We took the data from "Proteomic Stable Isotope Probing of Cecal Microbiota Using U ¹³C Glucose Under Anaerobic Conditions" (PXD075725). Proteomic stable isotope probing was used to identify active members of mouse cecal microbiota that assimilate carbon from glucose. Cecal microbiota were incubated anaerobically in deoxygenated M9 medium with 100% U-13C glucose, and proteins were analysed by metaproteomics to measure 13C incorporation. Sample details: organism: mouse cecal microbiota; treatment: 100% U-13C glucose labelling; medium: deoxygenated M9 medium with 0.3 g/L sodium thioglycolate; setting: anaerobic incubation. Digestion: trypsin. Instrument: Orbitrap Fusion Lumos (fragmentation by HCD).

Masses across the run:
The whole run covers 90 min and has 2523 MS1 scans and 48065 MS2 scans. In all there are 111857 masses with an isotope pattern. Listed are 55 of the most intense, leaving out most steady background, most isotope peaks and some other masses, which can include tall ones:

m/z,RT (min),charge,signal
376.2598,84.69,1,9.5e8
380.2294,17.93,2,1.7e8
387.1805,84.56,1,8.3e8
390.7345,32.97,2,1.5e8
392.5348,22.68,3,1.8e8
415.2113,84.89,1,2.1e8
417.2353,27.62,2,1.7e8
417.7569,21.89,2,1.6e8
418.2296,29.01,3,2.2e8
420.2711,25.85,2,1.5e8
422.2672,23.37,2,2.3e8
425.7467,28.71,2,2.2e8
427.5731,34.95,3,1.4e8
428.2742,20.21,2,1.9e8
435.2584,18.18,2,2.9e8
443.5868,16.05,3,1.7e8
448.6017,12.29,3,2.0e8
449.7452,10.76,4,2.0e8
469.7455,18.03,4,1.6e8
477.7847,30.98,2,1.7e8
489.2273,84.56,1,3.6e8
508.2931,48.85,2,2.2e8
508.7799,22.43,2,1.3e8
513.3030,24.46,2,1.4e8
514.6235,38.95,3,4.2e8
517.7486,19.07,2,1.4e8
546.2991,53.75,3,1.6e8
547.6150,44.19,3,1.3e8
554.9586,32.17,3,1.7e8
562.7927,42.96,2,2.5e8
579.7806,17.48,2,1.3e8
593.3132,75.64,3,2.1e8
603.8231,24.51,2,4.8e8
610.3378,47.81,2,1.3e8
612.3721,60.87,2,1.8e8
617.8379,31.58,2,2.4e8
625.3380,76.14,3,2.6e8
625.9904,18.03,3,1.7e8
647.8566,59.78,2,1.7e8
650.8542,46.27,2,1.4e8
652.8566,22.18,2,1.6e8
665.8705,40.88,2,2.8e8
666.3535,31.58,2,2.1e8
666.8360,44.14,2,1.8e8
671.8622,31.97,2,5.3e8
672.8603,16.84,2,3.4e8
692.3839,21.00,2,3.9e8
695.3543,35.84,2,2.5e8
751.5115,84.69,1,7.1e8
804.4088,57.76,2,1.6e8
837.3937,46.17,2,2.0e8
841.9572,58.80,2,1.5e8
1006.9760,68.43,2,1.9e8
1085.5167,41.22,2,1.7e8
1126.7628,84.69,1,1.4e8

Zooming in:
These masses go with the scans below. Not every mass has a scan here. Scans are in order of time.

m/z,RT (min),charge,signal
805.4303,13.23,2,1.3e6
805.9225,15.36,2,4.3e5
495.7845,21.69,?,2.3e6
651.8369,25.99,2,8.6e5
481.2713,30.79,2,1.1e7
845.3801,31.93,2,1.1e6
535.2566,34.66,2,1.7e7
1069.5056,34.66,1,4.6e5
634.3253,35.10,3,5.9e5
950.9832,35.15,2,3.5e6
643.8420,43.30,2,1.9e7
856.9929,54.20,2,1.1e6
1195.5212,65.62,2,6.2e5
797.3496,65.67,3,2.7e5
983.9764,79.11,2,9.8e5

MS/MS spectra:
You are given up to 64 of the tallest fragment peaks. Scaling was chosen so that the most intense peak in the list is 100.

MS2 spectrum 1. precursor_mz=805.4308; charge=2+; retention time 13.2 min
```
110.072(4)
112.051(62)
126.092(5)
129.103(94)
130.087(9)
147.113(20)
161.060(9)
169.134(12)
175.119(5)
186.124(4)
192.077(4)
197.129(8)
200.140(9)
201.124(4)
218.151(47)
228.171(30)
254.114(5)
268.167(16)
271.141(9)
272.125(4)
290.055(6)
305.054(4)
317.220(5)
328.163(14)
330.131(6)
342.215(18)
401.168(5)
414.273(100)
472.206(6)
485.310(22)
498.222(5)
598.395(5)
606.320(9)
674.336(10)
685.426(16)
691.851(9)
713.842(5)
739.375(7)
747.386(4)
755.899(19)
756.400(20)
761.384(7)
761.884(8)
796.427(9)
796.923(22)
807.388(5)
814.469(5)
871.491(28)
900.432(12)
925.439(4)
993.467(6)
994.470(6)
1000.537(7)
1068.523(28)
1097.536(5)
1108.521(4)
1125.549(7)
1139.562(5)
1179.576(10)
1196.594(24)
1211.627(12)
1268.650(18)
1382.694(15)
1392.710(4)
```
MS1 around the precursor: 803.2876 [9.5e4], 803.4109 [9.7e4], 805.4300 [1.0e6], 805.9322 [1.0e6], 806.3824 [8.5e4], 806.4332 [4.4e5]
ID: VKNGPNEGESLAPVAK
Posterior probability: 99%
Runners-up: n/a
Assignments:
```
110.072(4) <?>
112.051(62) <?>
126.092(5) <?>
129.103(94) <y(1)-H2O>
130.087(9) <y(1)-NH3>
147.113(20) <y(1)>
161.060(9) <?>
169.134(12) <internal PV-CO>
175.119(5) <?>
186.124(4) <?>
192.077(4) <?>
197.129(8) <internal PV>
200.140(9) <y(2)-H2O>
201.124(4) <y(2)-NH3>
218.151(47) <y(2)>
228.171(30) <b(2)>
254.114(5) <?>
268.167(16) <internal APV>
271.141(9) <?>
272.125(4) <?>
290.055(6) <?>
305.054(4) <?>
317.220(5) <y(3)>
328.163(14) <?>
330.131(6) <?>
342.215(18) <b(3)>
401.168(5) <?>
414.273(100) <y(4)>
472.206(6) <?>
485.310(22) <y(5)>
498.222(5) <b(10)-NH3^2>
598.395(5) <y(6)>
606.320(9) <y(12)^2>
674.336(10) <?>
685.426(16) <y(7)>
691.851(9) <y(14)^2>
713.842(5) <?>
739.375(7) <b(7)>
747.386(4) <y(15)-NH3^2>
755.899(19) <y(15)^2>
756.400(20) <y(15)^2 isotope>
761.384(7) <?>
761.884(8) <?>
796.427(9) <precursor-H2O^2>
796.923(22) <precursor-NH3^2>
807.388(5) <?>
814.469(5) <y(8)>
871.491(28) <y(9)>
900.432(12) <?>
925.439(4) <b(9)>
993.467(6) <?>
994.470(6) <b(10)-H2O>
1000.537(7) <y(10)>
1068.523(28) <?>
1097.536(5) <?>
1108.521(4) <b(11)-NH3>
1125.549(7) <b(11)>
1139.562(5) <?>
1179.576(10) <b(12)-NH3>
1196.594(24) <b(12)>
1211.627(12) <y(12)>
1268.650(18) <y(13)>
1382.694(15) <y(14)>
1392.710(4) <b(14)>
```

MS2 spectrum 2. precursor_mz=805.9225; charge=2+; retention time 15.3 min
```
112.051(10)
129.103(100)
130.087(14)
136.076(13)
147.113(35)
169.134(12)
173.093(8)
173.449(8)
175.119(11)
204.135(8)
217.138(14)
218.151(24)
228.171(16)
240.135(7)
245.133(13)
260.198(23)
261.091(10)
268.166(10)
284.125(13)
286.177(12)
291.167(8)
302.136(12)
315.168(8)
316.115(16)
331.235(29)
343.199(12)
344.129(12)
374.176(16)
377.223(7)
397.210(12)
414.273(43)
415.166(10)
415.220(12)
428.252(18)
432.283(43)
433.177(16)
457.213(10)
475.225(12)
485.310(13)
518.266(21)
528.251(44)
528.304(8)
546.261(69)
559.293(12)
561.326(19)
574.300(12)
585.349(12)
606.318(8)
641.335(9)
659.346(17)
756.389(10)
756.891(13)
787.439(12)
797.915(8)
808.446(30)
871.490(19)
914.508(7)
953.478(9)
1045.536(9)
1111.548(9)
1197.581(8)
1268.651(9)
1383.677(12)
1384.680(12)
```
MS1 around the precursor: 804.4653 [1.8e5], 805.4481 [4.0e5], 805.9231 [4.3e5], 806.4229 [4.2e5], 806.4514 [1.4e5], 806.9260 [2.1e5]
Relative to scan 1, the neutral mass is about 0.98 Da heavier. Recurring here: scan 1's b(2), y(1), y(2), y(4), y(5), y(9), y(12)^2 and y(13). Moved by the same mass, divided by the ion's charge: scan 1's b(3) to 343.199, b(12) to 1197.581, y(14) to 1383.677, y(15)^2 to 756.389.
ID: VKN[Deamidated]GPNEGESLAPVAK
Posterior probability: 99%
Runners-up: n/a
Assignments:
```
112.051(10) <?>
129.103(100) <y(1)-H2O>
130.087(14) <y(1)-NH3>
136.076(13) <?>
147.113(35) <y(1)>
169.134(12) <?>
173.093(8) <?>
173.449(8) <?>
175.119(11) <?>
204.135(8) <?>
217.138(14) <?>
218.151(24) <y(2)>
228.171(16) <b(2)>
240.135(7) <?>
245.133(13) <?>
260.198(23) <?>
261.091(10) <?>
268.166(10) <internal APV>
284.125(13) <?>
286.177(12) <?>
291.167(8) <?>
302.136(12) <?>
315.168(8) <?>
316.115(16) <internal EGE>
331.235(29) <?>
343.199(12) <b(3)>
344.129(12) <?>
374.176(16) <?>
377.223(7) <?>
397.210(12) <?>
414.273(43) <y(4)>
415.166(10) <?>
415.220(12) <?>
428.252(18) <?>
432.283(43) <?>
433.177(16) <?>
457.213(10) <?>
475.225(12) <?>
485.310(13) <y(5)>
518.266(21) <?>
528.251(44) <?>
528.304(8) <?>
546.261(69) <?>
559.293(12) <?>
561.326(19) <?>
574.300(12) <?>
585.349(12) <?>
606.318(8) <y(12)^2>
641.335(9) <?>
659.346(17) <?>
756.389(10) <y(15)^2>
756.891(13) <y(15)^2 isotope>
787.439(12) <?>
797.915(8) <?>
808.446(30) <?>
871.490(19) <y(9)>
914.508(7) <?>
953.478(9) <?>
1045.536(9) <?>
1111.548(9) <?>
1197.581(8) <b(12)>
1268.651(9) <y(13)>
1383.677(12) <y(14)>
1384.680(12) <y(14) isotope>
```

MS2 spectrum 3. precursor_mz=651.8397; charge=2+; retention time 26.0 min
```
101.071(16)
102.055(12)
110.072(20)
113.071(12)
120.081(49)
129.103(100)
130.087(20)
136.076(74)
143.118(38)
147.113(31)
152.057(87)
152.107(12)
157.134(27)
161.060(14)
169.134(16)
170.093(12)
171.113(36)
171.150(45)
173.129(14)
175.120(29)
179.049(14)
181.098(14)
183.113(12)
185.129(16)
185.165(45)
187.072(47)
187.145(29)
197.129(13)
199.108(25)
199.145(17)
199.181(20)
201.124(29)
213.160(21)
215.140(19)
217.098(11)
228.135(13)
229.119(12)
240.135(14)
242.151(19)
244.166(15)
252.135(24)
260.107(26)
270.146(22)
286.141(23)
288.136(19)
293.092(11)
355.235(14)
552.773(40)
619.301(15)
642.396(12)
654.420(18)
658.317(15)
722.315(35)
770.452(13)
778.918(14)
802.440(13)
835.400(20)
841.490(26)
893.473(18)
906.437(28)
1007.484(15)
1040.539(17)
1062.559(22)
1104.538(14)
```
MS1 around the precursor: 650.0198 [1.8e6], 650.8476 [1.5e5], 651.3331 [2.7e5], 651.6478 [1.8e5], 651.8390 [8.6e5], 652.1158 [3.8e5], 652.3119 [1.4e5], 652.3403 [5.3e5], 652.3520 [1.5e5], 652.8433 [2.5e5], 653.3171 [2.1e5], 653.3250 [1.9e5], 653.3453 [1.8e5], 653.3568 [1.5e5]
ID: VVPTAIAEM[Oxidation]AER
Posterior probability: 99%
Runners-up: n/a
Assignments:
```
101.071(16) <?>
102.055(12) <immonium E>
110.072(20) <?>
113.071(12) <?>
120.081(49) <?>
129.103(100) <?>
130.087(20) <?>
136.076(74) <?>
143.118(38) <?>
147.113(31) <?>
152.057(87) <?>
152.107(12) <?>
157.134(27) <?>
161.060(14) <?>
169.134(16) <?>
170.093(12) <?>
171.113(36) <?>
171.150(45) <a(2)>
173.129(14) <?>
175.120(29) <y(1)>
179.049(14) <?>
181.098(14) <?>
183.113(12) <?>
185.129(16) <?>
185.165(45) <?>
187.072(47) <?>
187.145(29) <?>
197.129(13) <?>
199.108(25) <?>
199.145(17) <b(2)>
199.181(20) <?>
201.124(29) <?>
213.160(21) <?>
215.140(19) <?>
217.098(11) <?>
228.135(13) <?>
229.119(12) <?>
240.135(14) <?>
242.151(19) <?>
244.166(15) <?>
252.135(24) <?>
260.107(26) <?>
270.146(22) <?>
286.141(23) <?>
288.136(19) <?>
293.092(11) <?>
355.235(14) <?>
552.773(40) <y(10)^2>
619.301(15) <?>
642.396(12) <?>
654.420(18) <?>
658.317(15) <y(6)-CH4SO>
722.315(35) <y(6)>
770.452(13) <?>
778.918(14) <?>
802.440(13) <?>
835.400(20) <y(7)>
841.490(26) <?>
893.473(18) <?>
906.437(28) <y(8)>
1007.484(15) <y(9)>
1040.539(17) <y(10)-CH4SO>
1062.559(22) <?>
1104.538(14) <y(10)>
```

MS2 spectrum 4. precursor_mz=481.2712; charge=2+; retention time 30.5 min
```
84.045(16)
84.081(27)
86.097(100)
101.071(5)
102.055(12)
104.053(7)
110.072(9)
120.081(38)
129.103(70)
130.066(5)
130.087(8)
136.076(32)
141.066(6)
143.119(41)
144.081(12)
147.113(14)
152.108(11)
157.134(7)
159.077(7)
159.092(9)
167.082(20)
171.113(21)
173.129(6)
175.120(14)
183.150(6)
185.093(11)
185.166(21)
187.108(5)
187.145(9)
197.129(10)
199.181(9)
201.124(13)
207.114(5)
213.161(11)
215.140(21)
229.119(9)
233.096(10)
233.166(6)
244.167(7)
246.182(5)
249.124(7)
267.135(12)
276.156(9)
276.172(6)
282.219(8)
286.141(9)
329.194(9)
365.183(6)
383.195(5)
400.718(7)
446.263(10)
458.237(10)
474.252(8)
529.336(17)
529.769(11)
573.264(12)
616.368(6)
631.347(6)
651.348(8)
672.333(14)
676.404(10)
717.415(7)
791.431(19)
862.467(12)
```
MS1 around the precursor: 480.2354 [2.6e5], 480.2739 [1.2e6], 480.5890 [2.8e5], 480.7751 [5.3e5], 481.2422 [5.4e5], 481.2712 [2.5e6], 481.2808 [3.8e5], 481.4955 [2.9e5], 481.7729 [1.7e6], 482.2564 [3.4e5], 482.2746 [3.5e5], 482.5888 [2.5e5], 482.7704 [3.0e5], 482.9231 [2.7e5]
ID: VADFPSVVK
Posterior probability: 90%
Runners-up: n/a
Assignments:
```
84.045(16) <?>
84.081(27) <immonium K-NH3>
86.097(100) <?>
101.071(5) <?>
102.055(12) <?>
104.053(7) <?>
110.072(9) <?>
120.081(38) <immonium F>
129.103(70) <y(1)-H2O>
130.066(5) <?>
130.087(8) <y(1)-NH3>
136.076(32) <?>
141.066(6) <?>
143.119(41) <a(2)>
144.081(12) <?>
147.113(14) <y(1)>
152.108(11) <?>
157.134(7) <?>
159.077(7) <?>
159.092(9) <?>
167.082(20) <?>
171.113(21) <b(2)>
173.129(6) <?>
175.120(14) <?>
183.150(6) <?>
185.093(11) <?>
185.166(21) <?>
187.108(5) <?>
187.145(9) <?>
197.129(10) <?>
199.181(9) <?>
201.124(13) <?>
207.114(5) <?>
213.161(11) <?>
215.140(21) <?>
229.119(9) <?>
233.096(10) <?>
233.166(6) <?>
244.167(7) <?>
246.182(5) <y(2)>
249.124(7) <?>
267.135(12) <?>
276.156(9) <?>
276.172(6) <?>
282.219(8) <?>
286.141(9) <b(3)>
329.194(9) <?>
365.183(6) <?>
383.195(5) <?>
400.718(7) <?>
446.263(10) <?>
458.237(10) <?>
474.252(8) <?>
529.336(17) <y(5)>
529.769(11) <?>
573.264(12) <?>
616.368(6) <?>
631.347(6) <?>
651.348(8) <?>
672.333(14) <?>
676.404(10) <y(6)>
717.415(7) <?>
791.431(19) <y(7)>
862.467(12) <y(8)>
```

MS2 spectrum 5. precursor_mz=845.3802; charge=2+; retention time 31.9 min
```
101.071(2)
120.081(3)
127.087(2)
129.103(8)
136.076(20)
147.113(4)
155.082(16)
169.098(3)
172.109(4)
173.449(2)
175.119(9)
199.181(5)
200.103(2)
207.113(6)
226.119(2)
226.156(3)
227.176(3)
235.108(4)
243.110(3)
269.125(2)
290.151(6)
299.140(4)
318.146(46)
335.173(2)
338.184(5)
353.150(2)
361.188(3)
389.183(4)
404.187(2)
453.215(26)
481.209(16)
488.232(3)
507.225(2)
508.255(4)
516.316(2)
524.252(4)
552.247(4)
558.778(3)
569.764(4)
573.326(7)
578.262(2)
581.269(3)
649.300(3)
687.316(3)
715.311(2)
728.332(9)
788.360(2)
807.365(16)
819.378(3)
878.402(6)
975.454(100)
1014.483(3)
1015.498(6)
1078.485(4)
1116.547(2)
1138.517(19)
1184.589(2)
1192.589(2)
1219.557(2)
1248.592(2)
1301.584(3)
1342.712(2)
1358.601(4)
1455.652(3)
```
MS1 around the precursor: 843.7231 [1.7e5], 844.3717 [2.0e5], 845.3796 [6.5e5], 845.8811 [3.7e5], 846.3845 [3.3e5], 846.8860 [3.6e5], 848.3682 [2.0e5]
ID: YAPGYYPAPENEYR
Posterior probability: 99%
Runners-up: n/a
Assignments:
```
101.071(2) <?>
120.081(3) <?>
127.087(2) <internal PG-CO>
129.103(8) <?>
136.076(20) <immonium Y>
147.113(4) <?>
155.082(16) <internal PG>
169.098(3) <internal AP>
172.109(4) <?>
173.449(2) <?>
175.119(9) <y(1)>
199.181(5) <?>
200.103(2) <?>
207.113(6) <a(2)>
226.119(2) <internal APG>
226.156(3) <?>
227.176(3) <?>
235.108(4) <b(2)>
243.110(3) <?>
269.125(2) <?>
290.151(6) <?>
299.140(4) <?>
318.146(46) <internal PGY>
335.173(2) <?>
338.184(5) <y(2)>
353.150(2) <?>
361.188(3) <a(4)>
389.183(4) <b(4)>
404.187(2) <?>
453.215(26) <?>
481.209(16) <internal PGYY>
488.232(3) <y(8)^2>
507.225(2) <?>
508.255(4) <?>
516.316(2) <?>
524.252(4) <a(5)>
552.247(4) <b(5)>
558.778(3) <?>
569.764(4) <y(9)^2>
573.326(7) <?>
578.262(2) <internal PGYYP>
581.269(3) <y(4)>
649.300(3) <internal PGYYPA>
687.316(3) <a(6)>
715.311(2) <b(6)>
728.332(9) <y(12)^2>
788.360(2) <?>
807.365(16) <y(6)>
819.378(3) <?>
878.402(6) <y(7)>
975.454(100) <y(8)>
1014.483(3) <?>
1015.498(6) <?>
1078.485(4) <?>
1116.547(2) <?>
1138.517(19) <y(9)>
1184.589(2) <?>
1192.589(2) <?>
1219.557(2) <?>
1248.592(2) <?>
1301.584(3) <y(10)>
1342.712(2) <?>
1358.601(4) <y(11)>
1455.652(3) <y(12)>
```

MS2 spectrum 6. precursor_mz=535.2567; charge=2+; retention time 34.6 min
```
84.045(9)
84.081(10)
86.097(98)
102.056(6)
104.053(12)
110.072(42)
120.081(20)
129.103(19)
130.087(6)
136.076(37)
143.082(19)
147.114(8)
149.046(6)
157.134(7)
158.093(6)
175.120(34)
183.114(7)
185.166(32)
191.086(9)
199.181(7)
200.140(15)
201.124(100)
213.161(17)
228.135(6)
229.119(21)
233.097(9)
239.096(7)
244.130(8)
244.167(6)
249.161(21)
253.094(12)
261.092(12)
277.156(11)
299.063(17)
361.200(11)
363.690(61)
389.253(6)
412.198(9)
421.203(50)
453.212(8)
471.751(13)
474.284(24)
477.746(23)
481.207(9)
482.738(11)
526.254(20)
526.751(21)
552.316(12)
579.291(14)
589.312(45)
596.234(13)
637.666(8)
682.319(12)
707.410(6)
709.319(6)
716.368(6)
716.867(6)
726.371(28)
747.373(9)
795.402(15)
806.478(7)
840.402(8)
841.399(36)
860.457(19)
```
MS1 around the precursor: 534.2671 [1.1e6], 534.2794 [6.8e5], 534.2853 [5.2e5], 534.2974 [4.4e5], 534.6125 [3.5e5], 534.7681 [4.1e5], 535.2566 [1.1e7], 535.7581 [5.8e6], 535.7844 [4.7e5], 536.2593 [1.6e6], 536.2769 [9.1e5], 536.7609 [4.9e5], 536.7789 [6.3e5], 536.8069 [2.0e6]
ID: DLDHDLWR
Posterior probability: 99%
Runners-up: n/a
Assignments:
```
84.045(9) <?>
84.081(10) <?>
86.097(98) <immonium L/I>
102.056(6) <?>
104.053(12) <?>
110.072(42) <immonium H>
120.081(20) <?>
129.103(19) <?>
130.087(6) <?>
136.076(37) <?>
143.082(19) <?>
147.114(8) <?>
149.046(6) <?>
157.134(7) <?>
158.093(6) <y(1)-NH3>
175.120(34) <y(1)>
183.114(7) <?>
185.166(32) <?>
191.086(9) <?>
199.181(7) <?>
200.140(15) <?>
201.124(100) <a(2)>
213.161(17) <?>
228.135(6) <?>
229.119(21) <b(2)>
233.097(9) <?>
239.096(7) <?>
244.130(8) <?>
244.167(6) <?>
249.161(21) <?>
253.094(12) <internal DH>
261.092(12) <?>
277.156(11) <?>
299.063(17) <?>
361.200(11) <y(2)>
363.690(61) <y(5)^2>
389.253(6) <?>
412.198(9) <y(6)-H2O^2>
421.203(50) <y(6)^2>
453.212(8) <a(4)>
471.751(13) <?>
474.284(24) <y(3)>
477.746(23) <y(7)^2>
481.207(9) <b(4)>
482.738(11) <?>
526.254(20) <precursor-H2O^2>
526.751(21) <precursor-NH3^2>
552.316(12) <?>
579.291(14) <?>
589.312(45) <y(4)>
596.234(13) <b(5)>
637.666(8) <?>
682.319(12) <?>
707.410(6) <?>
709.319(6) <b(6)>
716.368(6) <?>
716.867(6) <?>
726.371(28) <y(5)>
747.373(9) <?>
795.402(15) <?>
806.478(7) <?>
840.402(8) <?>
841.399(36) <y(6)>
860.457(19) <?>
```

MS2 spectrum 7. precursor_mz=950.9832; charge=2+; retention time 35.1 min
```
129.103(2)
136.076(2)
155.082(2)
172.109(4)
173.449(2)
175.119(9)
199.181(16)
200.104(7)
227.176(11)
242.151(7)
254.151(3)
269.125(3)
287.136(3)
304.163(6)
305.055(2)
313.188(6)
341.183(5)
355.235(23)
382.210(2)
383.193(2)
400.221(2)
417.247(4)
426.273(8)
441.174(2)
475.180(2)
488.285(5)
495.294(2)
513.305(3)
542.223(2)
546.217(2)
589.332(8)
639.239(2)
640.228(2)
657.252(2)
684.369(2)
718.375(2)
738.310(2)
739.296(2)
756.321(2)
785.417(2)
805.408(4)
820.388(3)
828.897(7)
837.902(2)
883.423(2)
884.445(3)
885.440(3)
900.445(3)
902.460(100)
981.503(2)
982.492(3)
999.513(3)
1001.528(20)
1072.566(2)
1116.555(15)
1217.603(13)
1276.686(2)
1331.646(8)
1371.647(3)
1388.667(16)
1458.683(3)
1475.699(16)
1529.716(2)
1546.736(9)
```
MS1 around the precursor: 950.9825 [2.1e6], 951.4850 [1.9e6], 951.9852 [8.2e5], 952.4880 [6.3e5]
ID: LLQASGNTDVPSETAIER
Posterior probability: 99%
Runners-up: n/a
Assignments:
```
129.103(2) <?>
136.076(2) <?>
155.082(2) <?>
172.109(4) <internal QA-CO>
173.449(2) <?>
175.119(9) <y(1)>
199.181(16) <a(2)>
200.104(7) <internal QA>
227.176(11) <b(2)>
242.151(7) <internal LQ>
254.151(3) <?>
269.125(3) <?>
287.136(3) <y(2)-NH3>
304.163(6) <y(2)>
305.055(2) <?>
313.188(6) <internal LQA>
341.183(5) <?>
355.235(23) <b(3)>
382.210(2) <?>
383.193(2) <?>
400.221(2) <y(3)-NH3>
417.247(4) <y(3)>
426.273(8) <b(4)>
441.174(2) <?>
475.180(2) <?>
488.285(5) <y(4)>
495.294(2) <b(5)-H2O>
513.305(3) <b(5)>
542.223(2) <?>
546.217(2) <?>
589.332(8) <y(5)>
639.239(2) <?>
640.228(2) <?>
657.252(2) <?>
684.369(2) <b(7)>
718.375(2) <y(6)>
738.310(2) <?>
739.296(2) <?>
756.321(2) <?>
785.417(2) <b(8)>
805.408(4) <y(7)>
820.388(3) <?>
828.897(7) <y(16)-H2O^2>
837.902(2) <y(16)^2>
883.423(2) <b(9)-NH3>
884.445(3) <y(8)-H2O>
885.440(3) <y(8)-NH3>
900.445(3) <b(9)>
902.460(100) <y(8)>
981.503(2) <b(10)-H2O>
982.492(3) <b(10)-NH3>
999.513(3) <b(10)>
1001.528(20) <y(9)>
1072.566(2) <?>
1116.555(15) <y(10)>
1217.603(13) <y(11)>
1276.686(2) <?>
1331.646(8) <y(12)>
1371.647(3) <y(13)-NH3>
1388.667(16) <y(13)>
1458.683(3) <y(14)-NH3>
1475.699(16) <y(14)>
1529.716(2) <y(15)-NH3>
1546.736(9) <y(15)>
```

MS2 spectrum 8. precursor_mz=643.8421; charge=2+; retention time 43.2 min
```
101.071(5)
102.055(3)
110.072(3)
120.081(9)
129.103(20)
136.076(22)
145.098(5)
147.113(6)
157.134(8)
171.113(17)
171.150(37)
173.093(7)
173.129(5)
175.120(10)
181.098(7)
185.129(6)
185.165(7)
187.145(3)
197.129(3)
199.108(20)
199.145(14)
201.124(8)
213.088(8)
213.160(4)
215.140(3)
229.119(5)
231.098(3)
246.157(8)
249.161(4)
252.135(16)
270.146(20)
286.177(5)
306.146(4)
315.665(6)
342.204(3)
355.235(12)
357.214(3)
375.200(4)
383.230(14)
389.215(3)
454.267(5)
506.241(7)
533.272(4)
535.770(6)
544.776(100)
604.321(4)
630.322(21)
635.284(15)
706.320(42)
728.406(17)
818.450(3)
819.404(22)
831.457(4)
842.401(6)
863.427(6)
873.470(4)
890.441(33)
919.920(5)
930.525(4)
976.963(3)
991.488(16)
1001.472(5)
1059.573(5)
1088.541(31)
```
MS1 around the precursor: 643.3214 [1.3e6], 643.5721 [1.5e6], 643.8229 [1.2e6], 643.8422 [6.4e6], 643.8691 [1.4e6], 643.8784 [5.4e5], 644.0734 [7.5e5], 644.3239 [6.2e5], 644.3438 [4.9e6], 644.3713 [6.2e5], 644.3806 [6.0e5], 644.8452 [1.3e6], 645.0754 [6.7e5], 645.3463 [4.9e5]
Compared with scan 3, the neutral mass is about 16.00 Da lighter. Shared peaks include scan 3's b(2) and y(1). Moved by the same mass: that scan's y(6) to 706.320, y(7) to 819.404, y(8) to 890.441, y(9) to 991.488, y(10) to 1088.541.
ID: VVPTAIAEMAER
Posterior probability: 99%
Runners-up: n/a
Assignments:
```
101.071(5) <?>
102.055(3) <immonium E>
110.072(3) <?>
120.081(9) <?>
129.103(20) <?>
136.076(22) <?>
145.098(5) <internal TA-CO>
147.113(6) <?>
157.134(8) <internal AI-CO>
171.113(17) <internal PT-CO>
171.150(37) <a(2)>
173.093(7) <internal TA>
173.129(5) <?>
175.120(10) <y(1)>
181.098(7) <internal PT-H2O>
185.129(6) <internal AI>
185.165(7) <?>
187.145(3) <?>
197.129(3) <internal VP>
199.108(20) <internal PT>
199.145(14) <b(2)>
201.124(8) <?>
213.088(8) <?>
213.160(4) <?>
215.140(3) <?>
229.119(5) <?>
231.098(3) <?>
246.157(8) <?>
249.161(4) <?>
252.135(16) <internal PTA-H2O>
270.146(20) <internal PTA>
286.177(5) <internal TAI>
306.146(4) <?>
315.665(6) <?>
342.204(3) <?>
355.235(12) <?>
357.214(3) <internal TAIA>
375.200(4) <y(3)>
383.230(14) <internal PTAI>
389.215(3) <?>
454.267(5) <internal PTAIA>
506.241(7) <y(4)>
533.272(4) <?>
535.770(6) <y(10)-H2O^2>
544.776(100) <y(10)^2>
604.321(4) <?>
630.322(21) <?>
635.284(15) <y(5)>
706.320(42) <y(6)>
728.406(17) <?>
818.450(3) <?>
819.404(22) <y(7)>
831.457(4) <?>
842.401(6) <?>
863.427(6) <?>
873.470(4) <?>
890.441(33) <y(8)>
919.920(5) <?>
930.525(4) <?>
976.963(3) <?>
991.488(16) <y(9)>
1001.472(5) <?>
1059.573(5) <?>
1088.541(31) <y(10)>
```

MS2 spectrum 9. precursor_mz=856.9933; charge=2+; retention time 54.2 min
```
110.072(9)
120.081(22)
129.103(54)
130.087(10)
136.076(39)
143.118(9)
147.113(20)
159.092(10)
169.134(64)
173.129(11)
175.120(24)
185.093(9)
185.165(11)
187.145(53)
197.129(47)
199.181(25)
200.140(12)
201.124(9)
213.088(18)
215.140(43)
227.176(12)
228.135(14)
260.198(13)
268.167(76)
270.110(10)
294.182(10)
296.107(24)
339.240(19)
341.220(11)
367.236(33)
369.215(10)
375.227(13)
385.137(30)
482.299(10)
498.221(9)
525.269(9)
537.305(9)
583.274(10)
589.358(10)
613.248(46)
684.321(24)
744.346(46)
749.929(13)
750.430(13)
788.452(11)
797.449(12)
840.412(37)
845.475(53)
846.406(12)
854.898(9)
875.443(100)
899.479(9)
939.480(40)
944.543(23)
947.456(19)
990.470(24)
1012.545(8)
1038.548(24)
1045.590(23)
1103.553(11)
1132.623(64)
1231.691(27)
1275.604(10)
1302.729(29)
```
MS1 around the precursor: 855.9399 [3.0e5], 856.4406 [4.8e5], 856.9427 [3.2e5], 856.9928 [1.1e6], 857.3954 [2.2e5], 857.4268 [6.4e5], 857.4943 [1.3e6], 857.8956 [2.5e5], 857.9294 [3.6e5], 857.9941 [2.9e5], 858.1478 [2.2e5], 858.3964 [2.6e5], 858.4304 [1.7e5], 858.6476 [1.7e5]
ID: LTPVAVSTLGAQTIDVK
Posterior probability: 90%
Runners-up: n/a
Assignments:
```
110.072(9) <?>
120.081(22) <?>
129.103(54) <y(1)-H2O>
130.087(10) <y(1)-NH3>
136.076(39) <?>
143.118(9) <?>
147.113(20) <y(1)>
159.092(10) <?>
169.134(64) <?>
173.129(11) <?>
175.120(24) <?>
185.093(9) <?>
185.165(11) <?>
187.145(53) <a(2)>
197.129(47) <b(2)-H2O>
199.181(25) <?>
200.140(12) <?>
201.124(9) <?>
213.088(18) <?>
215.140(43) <b(2)>
227.176(12) <?>
228.135(14) <?>
260.198(13) <?>
268.167(76) <internal PVA>
270.110(10) <?>
294.182(10) <b(3)-H2O>
296.107(24) <?>
339.240(19) <?>
341.220(11) <?>
367.236(33) <internal PVAV>
369.215(10) <internal TPVA>
375.227(13) <?>
385.137(30) <?>
482.299(10) <b(5)>
498.221(9) <?>
525.269(9) <?>
537.305(9) <?>
583.274(10) <?>
589.358(10) <?>
613.248(46) <?>
684.321(24) <?>
744.346(46) <?>
749.929(13) <y(15)^2>
750.430(13) <y(15)^2 isotope>
788.452(11) <?>
797.449(12) <?>
840.412(37) <?>
845.475(53) <?>
846.406(12) <?>
854.898(9) <?>
875.443(100) <?>
899.479(9) <?>
939.480(40) <?>
944.543(23) <y(9)>
947.456(19) <?>
990.470(24) <?>
1012.545(8) <?>
1038.548(24) <?>
1045.590(23) <y(10)>
1103.553(11) <?>
1132.623(64) <y(11)>
1231.691(27) <y(12)>
1275.604(10) <?>
1302.729(29) <y(13)>
```

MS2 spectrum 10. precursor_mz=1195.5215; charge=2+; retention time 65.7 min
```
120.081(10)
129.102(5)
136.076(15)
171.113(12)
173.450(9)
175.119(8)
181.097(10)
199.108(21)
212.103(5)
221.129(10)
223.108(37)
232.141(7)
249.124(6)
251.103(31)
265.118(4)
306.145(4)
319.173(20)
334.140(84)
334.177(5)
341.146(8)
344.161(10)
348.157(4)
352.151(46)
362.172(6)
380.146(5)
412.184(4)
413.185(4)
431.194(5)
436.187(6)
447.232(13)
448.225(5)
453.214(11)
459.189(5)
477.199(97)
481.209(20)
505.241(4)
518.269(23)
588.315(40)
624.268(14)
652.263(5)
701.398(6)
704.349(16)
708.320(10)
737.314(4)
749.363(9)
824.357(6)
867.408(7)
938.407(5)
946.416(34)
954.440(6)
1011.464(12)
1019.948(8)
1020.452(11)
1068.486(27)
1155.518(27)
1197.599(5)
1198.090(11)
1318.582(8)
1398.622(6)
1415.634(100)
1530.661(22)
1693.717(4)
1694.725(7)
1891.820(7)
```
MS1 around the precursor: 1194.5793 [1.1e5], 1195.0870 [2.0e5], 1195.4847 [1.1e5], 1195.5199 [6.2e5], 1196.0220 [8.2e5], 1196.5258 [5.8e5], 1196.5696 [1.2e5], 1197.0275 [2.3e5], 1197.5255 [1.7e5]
ID: SYTFPTYDPYSGGSYWAQSGR
Posterior probability: 99%
Runners-up: n/a
Assignments:
```
120.081(10) <immonium F>
129.102(5) <?>
136.076(15) <immonium Y>
171.113(12) <internal PT-CO>
173.450(9) <?>
175.119(8) <y(1)>
181.097(10) <internal PT-H2O>
199.108(21) <internal PT>
212.103(5) <?>
221.129(10) <internal TF-CO>
223.108(37) <a(2)>
232.141(7) <y(2)>
249.124(6) <internal TF>
251.103(31) <b(2)>
265.118(4) <internal YT>
306.145(4) <?>
319.173(20) <y(3)>
334.140(84) <b(3)-H2O>
334.177(5) <?>
341.146(8) <?>
344.161(10) <internal PTY-H2O>
348.157(4) <internal PYS>
352.151(46) <b(3)>
362.172(6) <internal PTY>
380.146(5) <internal TYD>
412.184(4) <internal YTF>
413.185(4) <?>
431.194(5) <?>
436.187(6) <?>
447.232(13) <y(4)>
448.225(5) <?>
453.214(11) <?>
459.189(5) <?>
477.199(97) <internal PTYD>
481.209(20) <b(4)-H2O>
505.241(4) <?>
518.269(23) <y(5)>
588.315(40) <?>
624.268(14) <?>
652.263(5) <?>
701.398(6) <?>
704.349(16) <y(6)>
708.320(10) <y(13)^2>
737.314(4) <internal PTYDPY>
749.363(9) <?>
824.357(6) <?>
867.408(7) <y(7)>
938.407(5) <?>
946.416(34) <y(17)^2>
954.440(6) <y(8)>
1011.464(12) <y(9)>
1019.948(8) <y(18)^2>
1020.452(11) <y(18)^2 isotope>
1068.486(27) <y(10)>
1155.518(27) <y(11)>
1197.599(5) <?>
1198.090(11) <?>
1318.582(8) <y(12)>
1398.622(6) <?>
1415.634(100) <y(13)>
1530.661(22) <y(14)>
1693.717(4) <y(15)>
1694.725(7) <y(15) isotope>
1891.820(7) <y(17)>
```

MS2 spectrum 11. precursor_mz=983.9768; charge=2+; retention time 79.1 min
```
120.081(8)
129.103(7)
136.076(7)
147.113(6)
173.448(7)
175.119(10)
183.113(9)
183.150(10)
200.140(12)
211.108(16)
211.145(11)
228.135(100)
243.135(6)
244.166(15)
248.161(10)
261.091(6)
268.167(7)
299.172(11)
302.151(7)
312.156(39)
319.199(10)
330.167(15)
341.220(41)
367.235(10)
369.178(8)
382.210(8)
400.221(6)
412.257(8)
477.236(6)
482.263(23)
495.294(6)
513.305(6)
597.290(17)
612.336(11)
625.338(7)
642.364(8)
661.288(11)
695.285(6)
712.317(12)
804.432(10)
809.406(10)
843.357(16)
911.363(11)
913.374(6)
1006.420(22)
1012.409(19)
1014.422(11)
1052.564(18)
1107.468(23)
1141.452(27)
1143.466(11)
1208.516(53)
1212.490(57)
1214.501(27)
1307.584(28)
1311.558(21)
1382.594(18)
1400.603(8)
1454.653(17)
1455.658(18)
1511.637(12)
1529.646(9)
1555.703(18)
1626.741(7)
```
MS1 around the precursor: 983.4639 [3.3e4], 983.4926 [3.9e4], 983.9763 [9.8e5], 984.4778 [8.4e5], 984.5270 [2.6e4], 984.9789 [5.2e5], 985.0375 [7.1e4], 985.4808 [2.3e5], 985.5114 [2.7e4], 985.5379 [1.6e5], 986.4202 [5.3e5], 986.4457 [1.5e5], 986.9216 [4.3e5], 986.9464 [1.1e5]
ID: LNLATFVTTYMDDYATK
Posterior probability: 99%
Runners-up: n/a
Assignments:
```
120.081(8) <immonium F>
129.103(7) <y(1)-H2O>
136.076(7) <immonium Y>
147.113(6) <y(1)>
173.448(7) <?>
175.119(10) <?>
183.113(9) <?>
183.150(10) <?>
200.140(12) <a(2)>
211.108(16) <b(2)-NH3>
211.145(11) <?>
228.135(100) <b(2)>
243.135(6) <?>
244.166(15) <?>
248.161(10) <y(2)>
261.091(6) <?>
268.167(7) <?>
299.172(11) <internal NLA>
302.151(7) <?>
312.156(39) <?>
319.199(10) <y(3)>
330.167(15) <?>
341.220(41) <b(3)>
367.235(10) <?>
369.178(8) <?>
382.210(8) <?>
400.221(6) <internal NLAT>
412.257(8) <b(4)>
477.236(6) <?>
482.263(23) <y(4)>
495.294(6) <b(5)-H2O>
513.305(6) <b(5)>
597.290(17) <y(5)>
612.336(11) <?>
625.338(7) <?>
642.364(8) <b(6)-H2O>
661.288(11) <?>
695.285(6) <y(6)-NH3>
712.317(12) <y(6)>
804.432(10) <?>
809.406(10) <?>
843.357(16) <y(7)>
911.363(11) <?>
913.374(6) <?>
1006.420(22) <y(8)>
1012.409(19) <?>
1014.422(11) <?>
1052.564(18) <?>
1107.468(23) <y(9)>
1141.452(27) <?>
1143.466(11) <?>
1208.516(53) <y(10)>
1212.490(57) <?>
1214.501(27) <?>
1307.584(28) <y(11)>
1311.558(21) <?>
1382.594(18) <?>
1400.603(8) <?>
1454.653(17) <y(12)>
1455.658(18) <y(12) isotope>
1511.637(12) <?>
1529.646(9) <?>
1555.703(18) <y(13)>
1626.741(7) <y(14)>
```

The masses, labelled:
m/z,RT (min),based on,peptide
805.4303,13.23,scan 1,VKNGPNEGESLAPVAK
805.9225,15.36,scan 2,VKN[Deamidated]GPNEGESLAPVAK
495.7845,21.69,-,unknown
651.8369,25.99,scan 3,VVPTAIAEM[Oxidation]AER
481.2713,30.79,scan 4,VADFPSVVK
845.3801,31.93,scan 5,YAPGYYPAPENEYR
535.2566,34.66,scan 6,DLDHDLWR
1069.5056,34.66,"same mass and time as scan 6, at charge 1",DLDHDLWR
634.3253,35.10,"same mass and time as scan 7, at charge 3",LLQASGNTDVPSETAIER
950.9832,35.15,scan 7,LLQASGNTDVPSETAIER
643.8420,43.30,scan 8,VVPTAIAEMAER
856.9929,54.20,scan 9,LTPVAVSTLGAQTIDVK
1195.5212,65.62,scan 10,SYTFPTYDPYSGGSYWAQSGR
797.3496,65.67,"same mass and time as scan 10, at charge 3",SYTFPTYDPYSGGSYWAQSGR
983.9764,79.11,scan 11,LNLATFVTTYMDDYATK